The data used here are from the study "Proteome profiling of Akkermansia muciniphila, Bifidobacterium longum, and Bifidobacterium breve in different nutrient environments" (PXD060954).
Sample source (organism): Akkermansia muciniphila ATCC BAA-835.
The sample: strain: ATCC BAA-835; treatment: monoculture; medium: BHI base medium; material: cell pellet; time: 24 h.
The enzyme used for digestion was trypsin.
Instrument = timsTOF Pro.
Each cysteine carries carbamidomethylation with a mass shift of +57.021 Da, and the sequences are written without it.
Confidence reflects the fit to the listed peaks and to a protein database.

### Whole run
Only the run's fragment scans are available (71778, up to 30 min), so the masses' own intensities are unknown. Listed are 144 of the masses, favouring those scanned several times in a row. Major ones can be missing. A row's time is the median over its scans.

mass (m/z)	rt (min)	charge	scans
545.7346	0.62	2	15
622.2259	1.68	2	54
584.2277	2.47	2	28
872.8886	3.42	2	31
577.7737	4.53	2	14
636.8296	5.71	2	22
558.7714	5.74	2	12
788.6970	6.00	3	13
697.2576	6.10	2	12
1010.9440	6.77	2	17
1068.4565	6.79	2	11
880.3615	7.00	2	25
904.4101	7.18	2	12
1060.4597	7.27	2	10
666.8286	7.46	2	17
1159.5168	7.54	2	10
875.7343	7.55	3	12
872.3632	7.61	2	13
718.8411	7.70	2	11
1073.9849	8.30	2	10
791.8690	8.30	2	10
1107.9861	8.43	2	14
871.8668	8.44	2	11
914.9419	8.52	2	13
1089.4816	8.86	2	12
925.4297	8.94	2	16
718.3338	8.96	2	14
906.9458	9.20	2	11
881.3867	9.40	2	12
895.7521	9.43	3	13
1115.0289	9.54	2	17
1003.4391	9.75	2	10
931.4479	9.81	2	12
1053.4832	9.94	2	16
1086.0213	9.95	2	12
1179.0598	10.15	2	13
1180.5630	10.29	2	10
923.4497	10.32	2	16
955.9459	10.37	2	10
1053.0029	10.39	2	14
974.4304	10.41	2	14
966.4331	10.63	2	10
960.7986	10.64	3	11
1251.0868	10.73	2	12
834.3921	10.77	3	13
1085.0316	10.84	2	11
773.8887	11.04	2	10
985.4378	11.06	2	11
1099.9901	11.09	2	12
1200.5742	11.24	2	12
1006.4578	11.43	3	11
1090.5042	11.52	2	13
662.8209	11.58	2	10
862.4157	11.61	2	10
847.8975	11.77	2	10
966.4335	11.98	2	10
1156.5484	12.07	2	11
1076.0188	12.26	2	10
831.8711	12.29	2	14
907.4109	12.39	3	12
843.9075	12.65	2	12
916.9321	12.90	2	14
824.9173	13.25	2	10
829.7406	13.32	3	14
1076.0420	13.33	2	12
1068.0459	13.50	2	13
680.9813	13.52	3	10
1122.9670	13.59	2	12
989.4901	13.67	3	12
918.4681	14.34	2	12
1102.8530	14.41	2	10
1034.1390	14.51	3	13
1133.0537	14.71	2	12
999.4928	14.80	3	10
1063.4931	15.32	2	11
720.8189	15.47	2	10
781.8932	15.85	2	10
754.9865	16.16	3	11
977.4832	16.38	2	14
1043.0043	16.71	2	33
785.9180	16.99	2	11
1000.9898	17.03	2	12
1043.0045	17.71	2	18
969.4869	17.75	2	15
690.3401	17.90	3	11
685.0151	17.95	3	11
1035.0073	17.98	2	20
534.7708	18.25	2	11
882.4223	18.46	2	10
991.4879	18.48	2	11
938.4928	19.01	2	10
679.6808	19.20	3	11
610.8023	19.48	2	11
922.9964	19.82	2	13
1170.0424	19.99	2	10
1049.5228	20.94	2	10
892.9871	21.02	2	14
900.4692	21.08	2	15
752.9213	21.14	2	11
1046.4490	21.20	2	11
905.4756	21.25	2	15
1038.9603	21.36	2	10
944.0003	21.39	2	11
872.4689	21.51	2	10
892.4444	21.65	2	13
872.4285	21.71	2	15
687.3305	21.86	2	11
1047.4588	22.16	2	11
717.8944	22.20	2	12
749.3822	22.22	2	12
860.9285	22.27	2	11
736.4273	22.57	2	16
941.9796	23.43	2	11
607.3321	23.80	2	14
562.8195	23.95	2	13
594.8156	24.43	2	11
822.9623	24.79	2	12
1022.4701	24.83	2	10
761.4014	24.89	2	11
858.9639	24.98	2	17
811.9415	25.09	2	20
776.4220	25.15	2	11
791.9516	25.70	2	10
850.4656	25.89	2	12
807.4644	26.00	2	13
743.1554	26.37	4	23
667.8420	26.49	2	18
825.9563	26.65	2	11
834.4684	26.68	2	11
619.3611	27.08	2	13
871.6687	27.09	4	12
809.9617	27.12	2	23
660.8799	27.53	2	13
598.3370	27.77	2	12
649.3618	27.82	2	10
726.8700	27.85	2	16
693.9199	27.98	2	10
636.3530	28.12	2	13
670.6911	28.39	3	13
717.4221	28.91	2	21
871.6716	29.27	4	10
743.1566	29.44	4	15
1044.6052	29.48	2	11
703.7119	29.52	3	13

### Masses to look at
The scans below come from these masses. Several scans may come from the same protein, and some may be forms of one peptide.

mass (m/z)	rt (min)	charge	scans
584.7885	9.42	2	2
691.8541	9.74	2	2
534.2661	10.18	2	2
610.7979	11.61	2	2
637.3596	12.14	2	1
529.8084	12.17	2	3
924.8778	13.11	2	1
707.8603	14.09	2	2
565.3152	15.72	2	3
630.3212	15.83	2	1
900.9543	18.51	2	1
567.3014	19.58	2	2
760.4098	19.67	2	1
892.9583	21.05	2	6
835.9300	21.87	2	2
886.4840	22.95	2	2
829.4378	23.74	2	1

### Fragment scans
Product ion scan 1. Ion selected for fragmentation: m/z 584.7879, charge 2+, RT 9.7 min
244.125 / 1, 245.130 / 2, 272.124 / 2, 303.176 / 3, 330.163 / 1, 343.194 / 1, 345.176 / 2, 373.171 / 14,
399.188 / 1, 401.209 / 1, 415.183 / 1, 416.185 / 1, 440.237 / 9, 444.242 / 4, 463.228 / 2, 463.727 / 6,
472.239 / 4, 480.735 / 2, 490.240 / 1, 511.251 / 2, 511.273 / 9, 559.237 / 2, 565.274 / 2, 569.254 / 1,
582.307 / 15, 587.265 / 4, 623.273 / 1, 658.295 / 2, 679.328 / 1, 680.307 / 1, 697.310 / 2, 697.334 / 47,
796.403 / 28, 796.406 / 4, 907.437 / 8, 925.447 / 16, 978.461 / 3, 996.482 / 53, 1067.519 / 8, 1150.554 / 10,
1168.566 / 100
Annotation:
| m/z | ion |
|---|---|
| 303.176 | y2 |
| 440.237 | y3 |
| 511.273 | y4 |
| 582.307 | y5 |
| 697.334 | y6 |
| 796.406 | y7 |
| 925.447 | y8 |
| 463.228 | y8(2+) |
| 996.482 | y9 |
| 1067.519 | y10 |
| 244.125 | b3 |
| 373.171 | b4 |
| 472.239 | b5 |
| 587.265 | b6 |
| 658.295 | b7 |
| 679.328 | y6-H2O |
| 680.307 | y6-NH3 |
| 907.437 | y8-H2O |
| 978.461 | y9-H2O |
| 569.254 | b6-H2O |
| 345.176 | a4 |
| 444.242 | a5 |
| 1168.566 | parent |
| 272.124 | int(AAE) |
| 415.183 | int(AEVD) |
Call: TAAEVDAAHQR (99%)

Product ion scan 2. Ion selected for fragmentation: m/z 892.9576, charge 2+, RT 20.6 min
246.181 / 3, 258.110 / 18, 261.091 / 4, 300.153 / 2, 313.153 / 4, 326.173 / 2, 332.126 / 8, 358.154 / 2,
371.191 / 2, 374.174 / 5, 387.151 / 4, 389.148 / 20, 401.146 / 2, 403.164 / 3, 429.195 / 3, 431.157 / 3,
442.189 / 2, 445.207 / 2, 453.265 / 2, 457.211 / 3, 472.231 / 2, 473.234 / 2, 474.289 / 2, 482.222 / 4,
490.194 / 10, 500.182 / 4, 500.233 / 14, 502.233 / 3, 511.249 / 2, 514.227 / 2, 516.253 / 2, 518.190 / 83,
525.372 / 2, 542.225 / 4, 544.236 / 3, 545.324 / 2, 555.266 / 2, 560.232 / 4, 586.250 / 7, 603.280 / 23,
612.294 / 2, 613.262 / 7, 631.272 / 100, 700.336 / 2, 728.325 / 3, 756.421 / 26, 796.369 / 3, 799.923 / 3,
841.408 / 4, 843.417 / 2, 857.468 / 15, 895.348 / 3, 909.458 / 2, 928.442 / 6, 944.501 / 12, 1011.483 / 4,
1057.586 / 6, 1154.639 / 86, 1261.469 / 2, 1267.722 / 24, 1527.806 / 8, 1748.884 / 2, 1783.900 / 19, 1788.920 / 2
Annotation:
| m/z | ion |
|---|---|
| 246.181 | y2 |
| 474.289 | y4 |
| 545.324 | y5 |
| 756.421 | y7 |
| 857.468 | y8 |
| 944.501 | y9 |
| 1057.586 | y10 |
| 1154.639 | y11 |
| 1267.722 | y12 |
| 1527.806 | y14 |
| 799.923 | y15(2+) |
| 258.110 | b3 |
| 389.148 | b4 |
| 518.190 | b5 |
| 631.272 | b6 |
| 728.325 | b7 |
| 841.408 | b8 |
| 928.442 | b9 |
| 500.182 | b5-H2O |
| 613.262 | b6-H2O |
| 1011.483 | b10-H2O |
| 490.194 | a5 |
| 603.280 | a6 |
| 700.336 | a7 |
| 261.091 | int(ME) |
| 300.153 | int(ADI) |
| 332.126 | int(AME) |
| 374.174 | int(MEL) |
| 403.164 | int(AAME) |
| 445.207 | int(AMEL) |
| 453.265 | int(ELPL) |
| 511.249 | int(PNADI) |
Call: DAAMELPLSTPNADIVK (99%)

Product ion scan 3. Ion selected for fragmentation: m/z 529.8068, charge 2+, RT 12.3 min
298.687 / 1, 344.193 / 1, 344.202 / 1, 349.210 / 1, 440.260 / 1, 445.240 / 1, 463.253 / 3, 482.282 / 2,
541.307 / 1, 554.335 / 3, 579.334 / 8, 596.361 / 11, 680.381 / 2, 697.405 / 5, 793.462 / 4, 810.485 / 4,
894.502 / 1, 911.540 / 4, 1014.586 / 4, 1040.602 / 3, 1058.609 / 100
Annotation:
| m/z | ion |
|---|---|
| 596.361 | y5 |
| 298.687 | y5(2+) |
| 697.405 | y6 |
| 349.210 | y6(2+) |
| 810.485 | y7 |
| 911.540 | y8 |
| 463.253 | b4 |
| 482.282 | y4-NH3 |
| 579.334 | y5-NH3 |
| 680.381 | y6-NH3 |
| 793.462 | y7-NH3 |
| 894.502 | y8-NH3 |
| 344.193 | b3-H2O |
| 445.240 | b4-H2O |
| 1058.609 | parent |
Call: FTLTPARPR (99%)

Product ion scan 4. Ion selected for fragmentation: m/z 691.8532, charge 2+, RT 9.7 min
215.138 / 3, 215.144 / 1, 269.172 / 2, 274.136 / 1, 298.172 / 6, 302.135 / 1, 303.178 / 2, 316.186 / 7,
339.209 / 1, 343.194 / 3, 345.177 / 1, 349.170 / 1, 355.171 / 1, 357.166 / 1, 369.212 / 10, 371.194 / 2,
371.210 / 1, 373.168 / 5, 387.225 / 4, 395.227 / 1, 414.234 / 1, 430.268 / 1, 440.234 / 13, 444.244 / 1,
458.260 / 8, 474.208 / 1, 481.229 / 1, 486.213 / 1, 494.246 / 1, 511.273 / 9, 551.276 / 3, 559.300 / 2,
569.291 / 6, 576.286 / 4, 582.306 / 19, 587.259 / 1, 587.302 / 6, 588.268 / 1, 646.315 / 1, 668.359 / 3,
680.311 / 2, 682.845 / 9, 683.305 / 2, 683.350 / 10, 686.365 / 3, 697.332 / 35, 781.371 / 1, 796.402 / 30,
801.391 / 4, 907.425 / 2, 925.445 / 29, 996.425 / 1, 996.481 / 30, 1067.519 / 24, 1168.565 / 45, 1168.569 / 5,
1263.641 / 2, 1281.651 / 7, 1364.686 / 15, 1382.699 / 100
Compared with scan 1, the neutral mass is about 214.13 Da heavier. The peaks in common include scan 1's y3, y4, y5, y6, y7, y8, y9 and y10. Shifted by that mass: that scan's b3 to 458.260 (b5 here), b4 to 587.302 (b6 here), b5 to 686.365 (b7 here), b6 to 801.391 (b8 here).
Annotation:
| m/z | ion |
|---|---|
| 303.178 | y2 |
| 440.234 | y3 |
| 511.273 | y4 |
| 582.306 | y5 |
| 697.332 | y6 |
| 349.170 | y6(2+) |
| 796.402 | y7 |
| 925.445 | y8 |
| 996.481 | y9 |
| 1067.519 | y10 |
| 1168.569 | y11 |
| 1281.651 | y12 |
| 215.138 | b2 |
| 316.186 | b3 |
| 387.225 | b4 |
| 458.260 | b5 |
| 587.302 | b6 |
| 686.365 | b7 |
| 801.391 | b8 |
| 494.246 | y4-NH3 |
| 680.311 | y6-NH3 |
| 907.425 | y8-H2O |
| 1263.641 | y12-H2O |
| 298.172 | b3-H2O |
| 369.212 | b4-H2O |
| 569.291 | b6-H2O |
| 668.359 | b7-H2O |
| 430.268 | a5 |
| 682.845 | parent-H2O(2+) |
| 683.350 | parent-NH3(2+) |
| 1382.699 | parent |
| 373.168 | int(TAAE) |
Call: TLTAAEVDAAHQR (99%)

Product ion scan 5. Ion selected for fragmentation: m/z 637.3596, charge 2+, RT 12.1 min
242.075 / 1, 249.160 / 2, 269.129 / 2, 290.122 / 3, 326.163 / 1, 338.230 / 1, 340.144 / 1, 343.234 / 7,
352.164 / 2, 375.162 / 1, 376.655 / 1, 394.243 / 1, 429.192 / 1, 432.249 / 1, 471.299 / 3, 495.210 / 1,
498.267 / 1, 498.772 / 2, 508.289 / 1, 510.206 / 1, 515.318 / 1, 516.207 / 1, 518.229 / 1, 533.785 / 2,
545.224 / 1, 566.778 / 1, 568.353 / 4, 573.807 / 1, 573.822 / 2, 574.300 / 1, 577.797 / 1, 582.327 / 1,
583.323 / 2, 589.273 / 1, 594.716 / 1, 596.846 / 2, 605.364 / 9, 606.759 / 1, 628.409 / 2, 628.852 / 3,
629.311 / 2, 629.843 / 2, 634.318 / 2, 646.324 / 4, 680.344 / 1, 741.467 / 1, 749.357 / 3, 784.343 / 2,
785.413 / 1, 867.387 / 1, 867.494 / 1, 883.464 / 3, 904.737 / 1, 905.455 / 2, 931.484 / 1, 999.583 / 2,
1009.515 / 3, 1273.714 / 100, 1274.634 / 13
Annotation:
| m/z | ion |
|---|---|
| 343.234 | y3 |
| 515.318 | y5 |
| 628.409 | y6 |
| 646.324 | b5 |
| 931.484 | b8 |
| 249.160 | y5-H2O(2+) |
| 516.207 | b4-NH3 |
| 582.327 | b5-CH4SO |
| 867.494 | b8-CH4SO |
| 605.364 | parent-CH4SO(2+) |
| 628.852 | parent-NH3(2+) |
| 1273.714 | parent |
Call: KM(+15.99)QEILTAPVK (90%)

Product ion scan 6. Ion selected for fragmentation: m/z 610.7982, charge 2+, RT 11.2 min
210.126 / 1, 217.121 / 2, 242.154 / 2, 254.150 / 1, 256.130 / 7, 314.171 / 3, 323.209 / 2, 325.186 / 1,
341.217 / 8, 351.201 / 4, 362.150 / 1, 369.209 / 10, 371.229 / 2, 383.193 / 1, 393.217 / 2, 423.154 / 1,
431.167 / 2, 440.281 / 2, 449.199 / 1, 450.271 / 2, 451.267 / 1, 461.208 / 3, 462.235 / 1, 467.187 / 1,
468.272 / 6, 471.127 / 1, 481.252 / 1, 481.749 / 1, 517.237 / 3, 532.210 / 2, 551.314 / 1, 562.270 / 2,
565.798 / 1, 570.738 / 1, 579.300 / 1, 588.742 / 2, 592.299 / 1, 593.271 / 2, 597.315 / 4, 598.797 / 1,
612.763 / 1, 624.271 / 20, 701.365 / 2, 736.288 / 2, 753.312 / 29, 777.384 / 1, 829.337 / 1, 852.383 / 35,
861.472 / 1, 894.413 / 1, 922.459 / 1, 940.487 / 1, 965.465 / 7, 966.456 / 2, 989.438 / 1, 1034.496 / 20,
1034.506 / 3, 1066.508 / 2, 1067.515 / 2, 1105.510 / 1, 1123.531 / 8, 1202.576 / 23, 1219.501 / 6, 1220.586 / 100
Annotation:
| m/z | ion |
|---|---|
| 461.208 | y4 |
| 624.271 | y5 |
| 753.312 | y6 |
| 852.383 | y7 |
| 965.465 | y8 |
| 1066.508 | y9 |
| 1123.531 | y10 |
| 562.270 | y10(2+) |
| 256.130 | b3 |
| 369.209 | b4 |
| 597.315 | b6 |
| 736.288 | y6-NH3 |
| 1105.510 | y10-H2O |
| 351.201 | b4-H2O |
| 450.271 | b5-H2O |
| 341.217 | a4 |
| 1220.586 | parent |
| 371.229 | int(GTIV) |
| 1067.515 | y9+i |
Call: PGTIVEYNDGR (99%)

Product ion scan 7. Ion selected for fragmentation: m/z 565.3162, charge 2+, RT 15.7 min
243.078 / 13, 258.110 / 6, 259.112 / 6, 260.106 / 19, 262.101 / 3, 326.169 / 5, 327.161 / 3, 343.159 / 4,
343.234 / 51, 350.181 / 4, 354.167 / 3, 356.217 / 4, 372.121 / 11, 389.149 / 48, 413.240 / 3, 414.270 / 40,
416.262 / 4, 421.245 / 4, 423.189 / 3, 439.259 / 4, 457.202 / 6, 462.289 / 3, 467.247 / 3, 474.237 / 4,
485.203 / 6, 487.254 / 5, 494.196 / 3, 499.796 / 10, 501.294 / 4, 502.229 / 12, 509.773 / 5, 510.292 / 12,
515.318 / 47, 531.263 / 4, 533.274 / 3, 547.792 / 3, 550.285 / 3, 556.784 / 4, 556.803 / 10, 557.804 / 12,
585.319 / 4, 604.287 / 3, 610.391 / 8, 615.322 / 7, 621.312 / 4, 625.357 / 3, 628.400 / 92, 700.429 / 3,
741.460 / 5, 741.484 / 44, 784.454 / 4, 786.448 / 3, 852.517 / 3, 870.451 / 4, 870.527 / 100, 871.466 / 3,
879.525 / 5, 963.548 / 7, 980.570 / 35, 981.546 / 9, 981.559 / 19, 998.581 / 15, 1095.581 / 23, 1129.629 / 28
Against scan 5, this peptide measures about 144.09 Da lighter. The peaks in common include scan 5's y3, y5 and y6. Moved by the same mass: scan 5's b5 to 502.229 (b4 here).
Annotation:
| m/z | ion |
|---|---|
| 343.234 | y3 |
| 414.270 | y4 |
| 515.318 | y5 |
| 628.400 | y6 |
| 741.484 | y7 |
| 870.527 | y8 |
| 998.581 | y9 |
| 499.796 | y9(2+) |
| 260.106 | b2 |
| 389.149 | b3 |
| 502.229 | b4 |
| 615.322 | b5 |
| 610.391 | y6-H2O |
| 852.517 | y8-H2O |
| 980.570 | y9-H2O |
| 981.559 | y9-NH3 |
| 243.078 | b2-NH3 |
| 372.121 | b3-NH3 |
| 485.203 | b4-NH3 |
| 474.237 | a4 |
| 556.803 | parent-NH3(2+) |
| 1129.629 | parent |
| 258.110 | int(QE) |
| 356.217 | int(EIL) |
Call: MQEILTAPVK (99%)

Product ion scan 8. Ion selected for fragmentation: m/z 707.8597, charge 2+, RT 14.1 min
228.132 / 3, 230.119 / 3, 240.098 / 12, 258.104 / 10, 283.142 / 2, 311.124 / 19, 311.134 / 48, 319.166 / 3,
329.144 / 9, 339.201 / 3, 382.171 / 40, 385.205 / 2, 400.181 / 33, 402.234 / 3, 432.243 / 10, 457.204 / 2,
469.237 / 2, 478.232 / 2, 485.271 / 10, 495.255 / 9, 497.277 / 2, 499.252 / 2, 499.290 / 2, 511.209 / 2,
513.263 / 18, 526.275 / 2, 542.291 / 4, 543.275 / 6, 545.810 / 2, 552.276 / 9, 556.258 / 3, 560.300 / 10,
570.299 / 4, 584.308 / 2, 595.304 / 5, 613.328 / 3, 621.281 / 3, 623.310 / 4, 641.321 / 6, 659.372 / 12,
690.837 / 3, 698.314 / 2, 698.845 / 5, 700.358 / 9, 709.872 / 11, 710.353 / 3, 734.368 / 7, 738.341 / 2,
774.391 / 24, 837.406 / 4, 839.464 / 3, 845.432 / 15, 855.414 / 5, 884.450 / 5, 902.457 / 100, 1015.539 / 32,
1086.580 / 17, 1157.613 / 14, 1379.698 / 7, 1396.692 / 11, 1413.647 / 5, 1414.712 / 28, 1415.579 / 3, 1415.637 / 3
Annotation:
| m/z | ion |
|---|---|
| 319.166 | y3 |
| 432.243 | y4 |
| 560.300 | y5 |
| 659.372 | y6 |
| 774.391 | y7 |
| 845.432 | y8 |
| 902.457 | y9 |
| 1015.539 | y10 |
| 1086.580 | y11 |
| 1157.613 | y12 |
| 258.104 | b2 |
| 329.144 | b3 |
| 400.181 | b4 |
| 513.263 | b5 |
| 641.321 | b7 |
| 855.414 | b9 |
| 542.291 | y5-H2O |
| 543.275 | y5-NH3 |
| 884.450 | y9-H2O |
| 240.098 | b2-H2O |
| 311.134 | b3-H2O |
| 382.171 | b4-H2O |
| 495.255 | b5-H2O |
| 552.276 | b6-H2O |
| 623.310 | b7-H2O |
| 738.341 | b8-H2O |
| 837.406 | b9-H2O |
| 485.271 | a5 |
| 613.328 | a7 |
| 698.845 | parent-H2O(2+) |
| 1414.712 | parent |
| 228.132 | int(VQ) |
Call: EQAALGADVQLDGK (99%)

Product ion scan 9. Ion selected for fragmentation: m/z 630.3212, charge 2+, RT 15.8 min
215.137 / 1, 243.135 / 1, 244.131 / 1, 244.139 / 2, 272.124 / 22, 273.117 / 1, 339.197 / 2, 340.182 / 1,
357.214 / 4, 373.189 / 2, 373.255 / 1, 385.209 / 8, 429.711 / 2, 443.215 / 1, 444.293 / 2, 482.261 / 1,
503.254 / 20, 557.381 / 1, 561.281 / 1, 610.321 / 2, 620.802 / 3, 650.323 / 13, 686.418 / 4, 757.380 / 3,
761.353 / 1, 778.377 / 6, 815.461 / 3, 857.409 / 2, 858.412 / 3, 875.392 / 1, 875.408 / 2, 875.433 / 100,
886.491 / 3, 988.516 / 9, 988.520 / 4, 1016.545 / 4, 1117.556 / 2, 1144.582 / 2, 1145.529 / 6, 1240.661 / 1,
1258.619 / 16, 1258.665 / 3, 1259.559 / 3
Annotation:
| m/z | ion |
|---|---|
| 503.254 | y5 |
| 650.323 | y6 |
| 778.377 | y7 |
| 875.433 | y8 |
| 988.520 | y9 |
| 1117.556 | y10 |
| 272.124 | b3 |
| 385.209 | b4 |
| 482.261 | b5 |
| 610.321 | b6 |
| 757.380 | b7 |
| 244.139 | y2-H2O |
| 761.353 | y7-NH3 |
| 858.412 | y8-NH3 |
| 429.711 | y8-NH3(2+) |
| 244.131 | a3 |
| 357.214 | a4 |
| 215.137 | int(EL-CO) |
| 243.135 | int(EL) |
| 340.182 | int(ELP) |
Call: AAELPQFPGSSR (99%)

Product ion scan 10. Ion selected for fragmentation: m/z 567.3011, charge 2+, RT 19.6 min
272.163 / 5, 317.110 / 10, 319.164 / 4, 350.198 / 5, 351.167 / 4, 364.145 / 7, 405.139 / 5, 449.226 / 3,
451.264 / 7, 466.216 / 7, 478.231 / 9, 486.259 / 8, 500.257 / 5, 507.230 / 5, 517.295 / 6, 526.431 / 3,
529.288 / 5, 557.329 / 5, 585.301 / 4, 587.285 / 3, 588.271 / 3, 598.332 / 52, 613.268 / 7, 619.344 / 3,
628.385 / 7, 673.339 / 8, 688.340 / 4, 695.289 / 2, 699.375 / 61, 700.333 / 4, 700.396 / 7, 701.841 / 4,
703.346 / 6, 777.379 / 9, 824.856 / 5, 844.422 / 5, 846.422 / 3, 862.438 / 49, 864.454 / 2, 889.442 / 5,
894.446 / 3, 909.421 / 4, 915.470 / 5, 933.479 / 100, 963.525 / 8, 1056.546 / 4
Annotation:
| m/z | ion |
|---|---|
| 451.264 | y3 |
| 598.332 | y4 |
| 699.375 | y5 |
| 350.198 | y5(2+) |
| 862.438 | y6 |
| 933.479 | y7 |
| 272.163 | b3 |
| 844.422 | y6-H2O |
| 915.470 | y7-H2O |
Call: SIAYTFLYR (99%)

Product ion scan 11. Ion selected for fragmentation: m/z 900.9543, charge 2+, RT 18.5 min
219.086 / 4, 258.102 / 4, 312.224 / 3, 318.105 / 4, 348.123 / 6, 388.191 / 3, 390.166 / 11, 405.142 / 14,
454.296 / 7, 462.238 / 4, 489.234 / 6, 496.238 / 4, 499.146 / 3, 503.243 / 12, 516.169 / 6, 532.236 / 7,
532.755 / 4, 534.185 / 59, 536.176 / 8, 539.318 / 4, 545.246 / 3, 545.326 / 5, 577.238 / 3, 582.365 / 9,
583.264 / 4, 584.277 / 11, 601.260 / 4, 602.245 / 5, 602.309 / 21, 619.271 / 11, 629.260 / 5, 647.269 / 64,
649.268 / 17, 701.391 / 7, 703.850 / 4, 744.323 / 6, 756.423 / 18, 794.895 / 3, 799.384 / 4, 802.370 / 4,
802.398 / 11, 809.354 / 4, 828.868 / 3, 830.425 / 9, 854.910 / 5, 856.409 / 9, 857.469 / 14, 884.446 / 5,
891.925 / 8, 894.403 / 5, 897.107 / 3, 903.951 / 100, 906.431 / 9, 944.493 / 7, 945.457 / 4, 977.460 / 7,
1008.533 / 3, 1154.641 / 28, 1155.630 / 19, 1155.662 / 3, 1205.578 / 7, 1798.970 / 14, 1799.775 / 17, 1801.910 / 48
Against scan 2, the neutral mass is about 15.99 Da heavier. The peaks in common include scan 2's y5, y7, y8, y9 and y11. Moved by the same mass: scan 2's b4 to 405.142, b5 to 534.185, b6 to 647.269, b7 to 744.323.
Annotation:
| m/z | ion |
|---|---|
| 545.326 | y5 |
| 756.423 | y7 |
| 857.469 | y8 |
| 944.493 | y9 |
| 1154.641 | y11 |
| 405.142 | b4 |
| 534.185 | b5 |
| 647.269 | b6 |
| 744.323 | b7 |
| 516.169 | b5-H2O |
| 629.260 | b6-H2O |
| 619.271 | a6 |
| 348.123 | int(AM(+15.99)E) |
| 390.166 | int(M(+15.99)EL) |
Call: DAAM(+15.99)ELPLSTPNADIVK (99%)

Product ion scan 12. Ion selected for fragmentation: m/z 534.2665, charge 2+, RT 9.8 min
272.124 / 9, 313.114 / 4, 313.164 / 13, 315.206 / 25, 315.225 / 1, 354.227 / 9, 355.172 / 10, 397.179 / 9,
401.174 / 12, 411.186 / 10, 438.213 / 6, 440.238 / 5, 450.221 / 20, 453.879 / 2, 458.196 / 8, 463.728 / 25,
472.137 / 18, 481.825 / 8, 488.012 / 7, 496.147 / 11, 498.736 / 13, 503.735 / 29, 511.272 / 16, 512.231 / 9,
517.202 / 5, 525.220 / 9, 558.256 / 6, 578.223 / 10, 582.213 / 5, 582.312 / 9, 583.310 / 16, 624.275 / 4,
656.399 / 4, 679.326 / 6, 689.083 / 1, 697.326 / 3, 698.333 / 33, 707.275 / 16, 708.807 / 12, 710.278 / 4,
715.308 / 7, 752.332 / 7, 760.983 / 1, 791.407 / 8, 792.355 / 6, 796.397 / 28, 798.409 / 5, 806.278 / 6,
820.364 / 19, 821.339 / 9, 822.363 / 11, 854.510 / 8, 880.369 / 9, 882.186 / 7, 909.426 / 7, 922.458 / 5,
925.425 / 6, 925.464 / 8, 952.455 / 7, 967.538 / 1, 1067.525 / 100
Against scan 1, this peptide measures about 101.04 Da lighter. The peaks in common include scan 1's y3, y4, y5, y6, y7 and y8. Moved by the same mass: that scan's b4 to 272.124 (b3 here).
Annotation:
| m/z | ion |
|---|---|
| 440.238 | y3 |
| 511.272 | y4 |
| 582.312 | y5 |
| 697.326 | y6 |
| 796.397 | y7 |
| 925.464 | y8 |
| 272.124 | b3 |
| 679.326 | y6-H2O |
| 438.213 | b9-H2O(2+) |
| 1067.525 | parent |
Call: AAEVDAAHQR (90%)

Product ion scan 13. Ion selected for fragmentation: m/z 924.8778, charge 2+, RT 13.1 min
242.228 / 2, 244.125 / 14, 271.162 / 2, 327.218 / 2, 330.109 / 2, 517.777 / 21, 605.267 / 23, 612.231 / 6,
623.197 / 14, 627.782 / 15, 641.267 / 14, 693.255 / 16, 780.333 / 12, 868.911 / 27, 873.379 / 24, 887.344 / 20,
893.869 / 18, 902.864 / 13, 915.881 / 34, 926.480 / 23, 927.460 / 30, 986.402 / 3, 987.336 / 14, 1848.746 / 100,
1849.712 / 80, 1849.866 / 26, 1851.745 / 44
Annotation: none made
Call: unassigned

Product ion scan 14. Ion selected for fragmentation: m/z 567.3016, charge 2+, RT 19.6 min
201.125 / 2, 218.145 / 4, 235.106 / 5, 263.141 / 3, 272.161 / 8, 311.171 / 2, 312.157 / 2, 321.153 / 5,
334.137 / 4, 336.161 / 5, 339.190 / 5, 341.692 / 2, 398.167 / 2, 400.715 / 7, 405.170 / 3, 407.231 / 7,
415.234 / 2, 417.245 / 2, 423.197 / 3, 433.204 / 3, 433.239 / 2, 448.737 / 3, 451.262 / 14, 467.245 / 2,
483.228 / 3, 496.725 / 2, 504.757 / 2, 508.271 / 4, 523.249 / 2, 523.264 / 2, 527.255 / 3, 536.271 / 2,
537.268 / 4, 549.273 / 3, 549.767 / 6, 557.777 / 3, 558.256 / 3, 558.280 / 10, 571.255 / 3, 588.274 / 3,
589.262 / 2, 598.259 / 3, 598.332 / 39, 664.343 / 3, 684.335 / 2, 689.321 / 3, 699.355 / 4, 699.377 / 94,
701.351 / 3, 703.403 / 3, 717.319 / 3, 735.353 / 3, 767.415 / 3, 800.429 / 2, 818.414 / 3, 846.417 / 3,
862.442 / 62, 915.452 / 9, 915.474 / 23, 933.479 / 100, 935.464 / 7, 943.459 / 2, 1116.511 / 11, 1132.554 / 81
Same precursor as scan 10 and at about the same time. Shared peaks include scan 10's b3, y3, y4, y5, y6 and y7.
Annotation:
| m/z | ion |
|---|---|
| 451.262 | y3 |
| 598.332 | y4 |
| 699.377 | y5 |
| 862.442 | y6 |
| 933.479 | y7 |
| 467.245 | y7(2+) |
| 201.125 | b2 |
| 272.161 | b3 |
| 536.271 | b5 |
| 321.153 | y2-NH3 |
| 915.474 | y7-H2O |
| 508.271 | a5 |
| 235.106 | int(AY) |
Call: SIAYTFLYR (99%)

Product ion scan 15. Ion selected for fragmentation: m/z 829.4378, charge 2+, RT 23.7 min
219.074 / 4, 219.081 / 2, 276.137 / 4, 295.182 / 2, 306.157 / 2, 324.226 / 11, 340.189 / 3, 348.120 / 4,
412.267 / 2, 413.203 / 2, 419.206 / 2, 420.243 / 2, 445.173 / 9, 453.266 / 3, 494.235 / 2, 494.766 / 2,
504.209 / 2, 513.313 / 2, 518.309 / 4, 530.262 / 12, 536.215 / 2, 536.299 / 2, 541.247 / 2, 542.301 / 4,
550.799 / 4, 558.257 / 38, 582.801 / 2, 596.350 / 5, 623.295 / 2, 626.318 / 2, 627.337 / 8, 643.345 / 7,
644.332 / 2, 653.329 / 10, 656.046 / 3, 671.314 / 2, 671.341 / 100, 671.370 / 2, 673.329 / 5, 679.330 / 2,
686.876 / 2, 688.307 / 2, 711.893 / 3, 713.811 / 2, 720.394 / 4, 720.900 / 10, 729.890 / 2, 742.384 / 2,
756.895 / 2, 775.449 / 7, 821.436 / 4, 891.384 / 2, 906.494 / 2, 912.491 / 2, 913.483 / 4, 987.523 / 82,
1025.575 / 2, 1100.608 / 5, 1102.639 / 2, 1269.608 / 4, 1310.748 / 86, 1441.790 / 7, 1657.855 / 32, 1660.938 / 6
Annotation:
| m/z | ion |
|---|---|
| 306.157 | y2 |
| 518.309 | y4 |
| 775.449 | y7 |
| 987.523 | y9 |
| 1100.608 | y10 |
| 1310.748 | y12 |
| 720.394 | y13(2+) |
| 219.081 | b2 |
| 348.120 | b3 |
| 445.173 | b4 |
| 558.257 | b5 |
| 671.341 | b6 |
| 542.301 | y10-NH3(2+) |
| 653.329 | b6-H2O |
| 530.262 | a5 |
| 643.345 | a6 |
| 1657.855 | parent |
| 324.226 | int(PLI) |
| 453.266 | int(EPLI) |
Call: SMEPLIPDGSLVIMR (99%)
Another precursor seems to contribute: DATFSILGLDNGIAPR [z=2] - y5 513.313, y7 742.384, y9 912.491, y10 1025.575

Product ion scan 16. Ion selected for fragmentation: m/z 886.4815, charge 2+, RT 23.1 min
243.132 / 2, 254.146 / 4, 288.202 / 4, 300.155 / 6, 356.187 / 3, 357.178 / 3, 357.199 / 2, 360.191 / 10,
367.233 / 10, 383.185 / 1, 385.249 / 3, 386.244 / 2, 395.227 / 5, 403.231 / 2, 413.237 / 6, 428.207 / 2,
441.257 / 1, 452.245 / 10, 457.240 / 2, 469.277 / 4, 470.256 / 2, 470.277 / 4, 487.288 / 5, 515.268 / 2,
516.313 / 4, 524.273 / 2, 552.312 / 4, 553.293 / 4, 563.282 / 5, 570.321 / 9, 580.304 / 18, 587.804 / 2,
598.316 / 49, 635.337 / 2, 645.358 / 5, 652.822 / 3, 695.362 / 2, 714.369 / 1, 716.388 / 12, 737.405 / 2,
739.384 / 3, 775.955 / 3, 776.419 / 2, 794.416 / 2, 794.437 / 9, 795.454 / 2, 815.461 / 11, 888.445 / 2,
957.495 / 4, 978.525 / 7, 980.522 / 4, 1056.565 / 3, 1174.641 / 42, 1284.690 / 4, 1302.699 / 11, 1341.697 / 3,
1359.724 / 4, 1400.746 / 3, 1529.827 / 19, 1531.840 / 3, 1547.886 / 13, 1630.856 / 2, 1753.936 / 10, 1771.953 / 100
Annotation:
| m/z | ion |
|---|---|
| 288.202 | y2 |
| 403.231 | y3 |
| 516.313 | y4 |
| 645.358 | y5 |
| 716.388 | y6 |
| 815.461 | y7 |
| 978.525 | y8 |
| 1174.641 | y10 |
| 1302.699 | y11 |
| 1359.724 | y12 |
| 1529.827 | y14 |
| 243.132 | b2 |
| 300.155 | b3 |
| 413.237 | b4 |
| 470.256 | b5 |
| 598.316 | b6 |
| 695.362 | b7 |
| 794.437 | b8 |
| 957.495 | b9 |
| 1056.565 | b10 |
| 1284.690 | y11-H2O |
| 1341.697 | y12-H2O |
| 395.227 | b4-H2O |
| 452.245 | b5-H2O |
| 580.304 | b6-H2O |
| 776.419 | b8-H2O |
| 570.321 | a6 |
| 1771.953 | parent |
| 360.191 | int(PVY) |
Call: ELGLGQPVYVAELDLR (99%)

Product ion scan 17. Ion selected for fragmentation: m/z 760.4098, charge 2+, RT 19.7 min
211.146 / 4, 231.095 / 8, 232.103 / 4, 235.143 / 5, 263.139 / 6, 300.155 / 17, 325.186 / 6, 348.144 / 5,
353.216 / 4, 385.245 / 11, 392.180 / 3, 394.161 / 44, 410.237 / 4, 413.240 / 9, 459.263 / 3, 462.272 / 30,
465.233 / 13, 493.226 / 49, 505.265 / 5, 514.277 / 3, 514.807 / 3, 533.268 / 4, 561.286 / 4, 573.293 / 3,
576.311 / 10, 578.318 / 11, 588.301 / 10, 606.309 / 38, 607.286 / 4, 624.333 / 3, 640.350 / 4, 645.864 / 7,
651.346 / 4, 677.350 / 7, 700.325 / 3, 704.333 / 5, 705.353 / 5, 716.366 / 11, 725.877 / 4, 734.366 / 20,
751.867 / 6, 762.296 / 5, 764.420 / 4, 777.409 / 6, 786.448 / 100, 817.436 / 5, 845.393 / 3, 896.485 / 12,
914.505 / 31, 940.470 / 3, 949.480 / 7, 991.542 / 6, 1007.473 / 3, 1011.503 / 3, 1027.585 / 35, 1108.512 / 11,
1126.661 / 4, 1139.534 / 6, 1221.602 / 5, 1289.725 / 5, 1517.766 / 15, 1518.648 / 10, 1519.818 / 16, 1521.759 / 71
Annotation:
| m/z | ion |
|---|---|
| 462.272 | y4 |
| 576.311 | y5 |
| 786.448 | y7 |
| 914.505 | y8 |
| 1027.585 | y9 |
| 1126.661 | y10 |
| 1289.725 | y11 |
| 231.095 | b2 |
| 394.161 | b3 |
| 493.226 | b4 |
| 606.309 | b5 |
| 734.366 | b6 |
| 588.301 | b5-H2O |
| 716.366 | b6-H2O |
| 465.233 | a4 |
| 578.318 | a5 |
| 1519.818 | parent |
| 235.143 | int(YV-CO) |
| 263.139 | int(YV) |
| 325.186 | int(PIN) |
| 392.180 | int(EYV) |
| 505.265 | int(EYVL) |
Call: TEYVLQPINPAFK (99%)

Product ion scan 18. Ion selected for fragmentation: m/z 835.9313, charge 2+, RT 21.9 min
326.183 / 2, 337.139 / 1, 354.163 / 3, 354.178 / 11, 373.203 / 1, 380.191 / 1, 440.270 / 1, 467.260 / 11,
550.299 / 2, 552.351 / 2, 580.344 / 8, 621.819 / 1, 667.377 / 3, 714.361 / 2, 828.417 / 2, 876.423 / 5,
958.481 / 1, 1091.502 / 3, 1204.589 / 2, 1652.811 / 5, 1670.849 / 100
Annotation: none made
Call: unidentified

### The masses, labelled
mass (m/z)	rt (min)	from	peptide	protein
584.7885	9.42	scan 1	TAAEVDAAHQR	pheT
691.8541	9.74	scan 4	TLTAAEVDAAHQR	pheT
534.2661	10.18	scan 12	AAEVDAAHQR	pheT
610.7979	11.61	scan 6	PGTIVEYNDGR	Peptidase S24 and S26 domain protein (B2UMQ6)
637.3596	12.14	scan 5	KM(+15.99)QEILTAPVK	pheT
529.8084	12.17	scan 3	FTLTPARPR	pheT
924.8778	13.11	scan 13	not assigned	-
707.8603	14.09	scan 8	EQAALGADVQLDGK	pheT
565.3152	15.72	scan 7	MQEILTAPVK	pheT
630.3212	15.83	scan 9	AAELPQFPGSSR	pheT
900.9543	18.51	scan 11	DAAM(+15.99)ELPLSTPNADIVK	pheT
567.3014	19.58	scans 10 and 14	SIAYTFLYR	pheT
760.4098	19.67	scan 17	TEYVLQPINPAFK	Peptidase S24 and S26 domain protein (B2UMQ6)
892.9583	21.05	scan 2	DAAMELPLSTPNADIVK	pheT
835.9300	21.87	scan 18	not assigned	-
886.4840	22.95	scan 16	ELGLGQPVYVAELDLR	pheT
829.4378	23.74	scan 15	SMEPLIPDGSLVIMR	Peptidase S24 and S26 domain protein (B2UMQ6)

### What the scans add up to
- Scans 1, 2, 3, 4, 5, 7, 8, 9, 10, 11, 12, 14 and 16: 11 peptides of Phenylalanine--tRNA ligase beta subunit (pheT, B2UP38). These scans cover residues 674-696, 711-766, 799-807 and 812-824 of its 839 residues.
- Scans 6, 15 and 17: 3 peptides of Peptidase S24 and S26 domain protein (Amuc_1794, B2UMQ6). These scans cover residues 180-194, 204-214 and 232-244 of its 268 residues.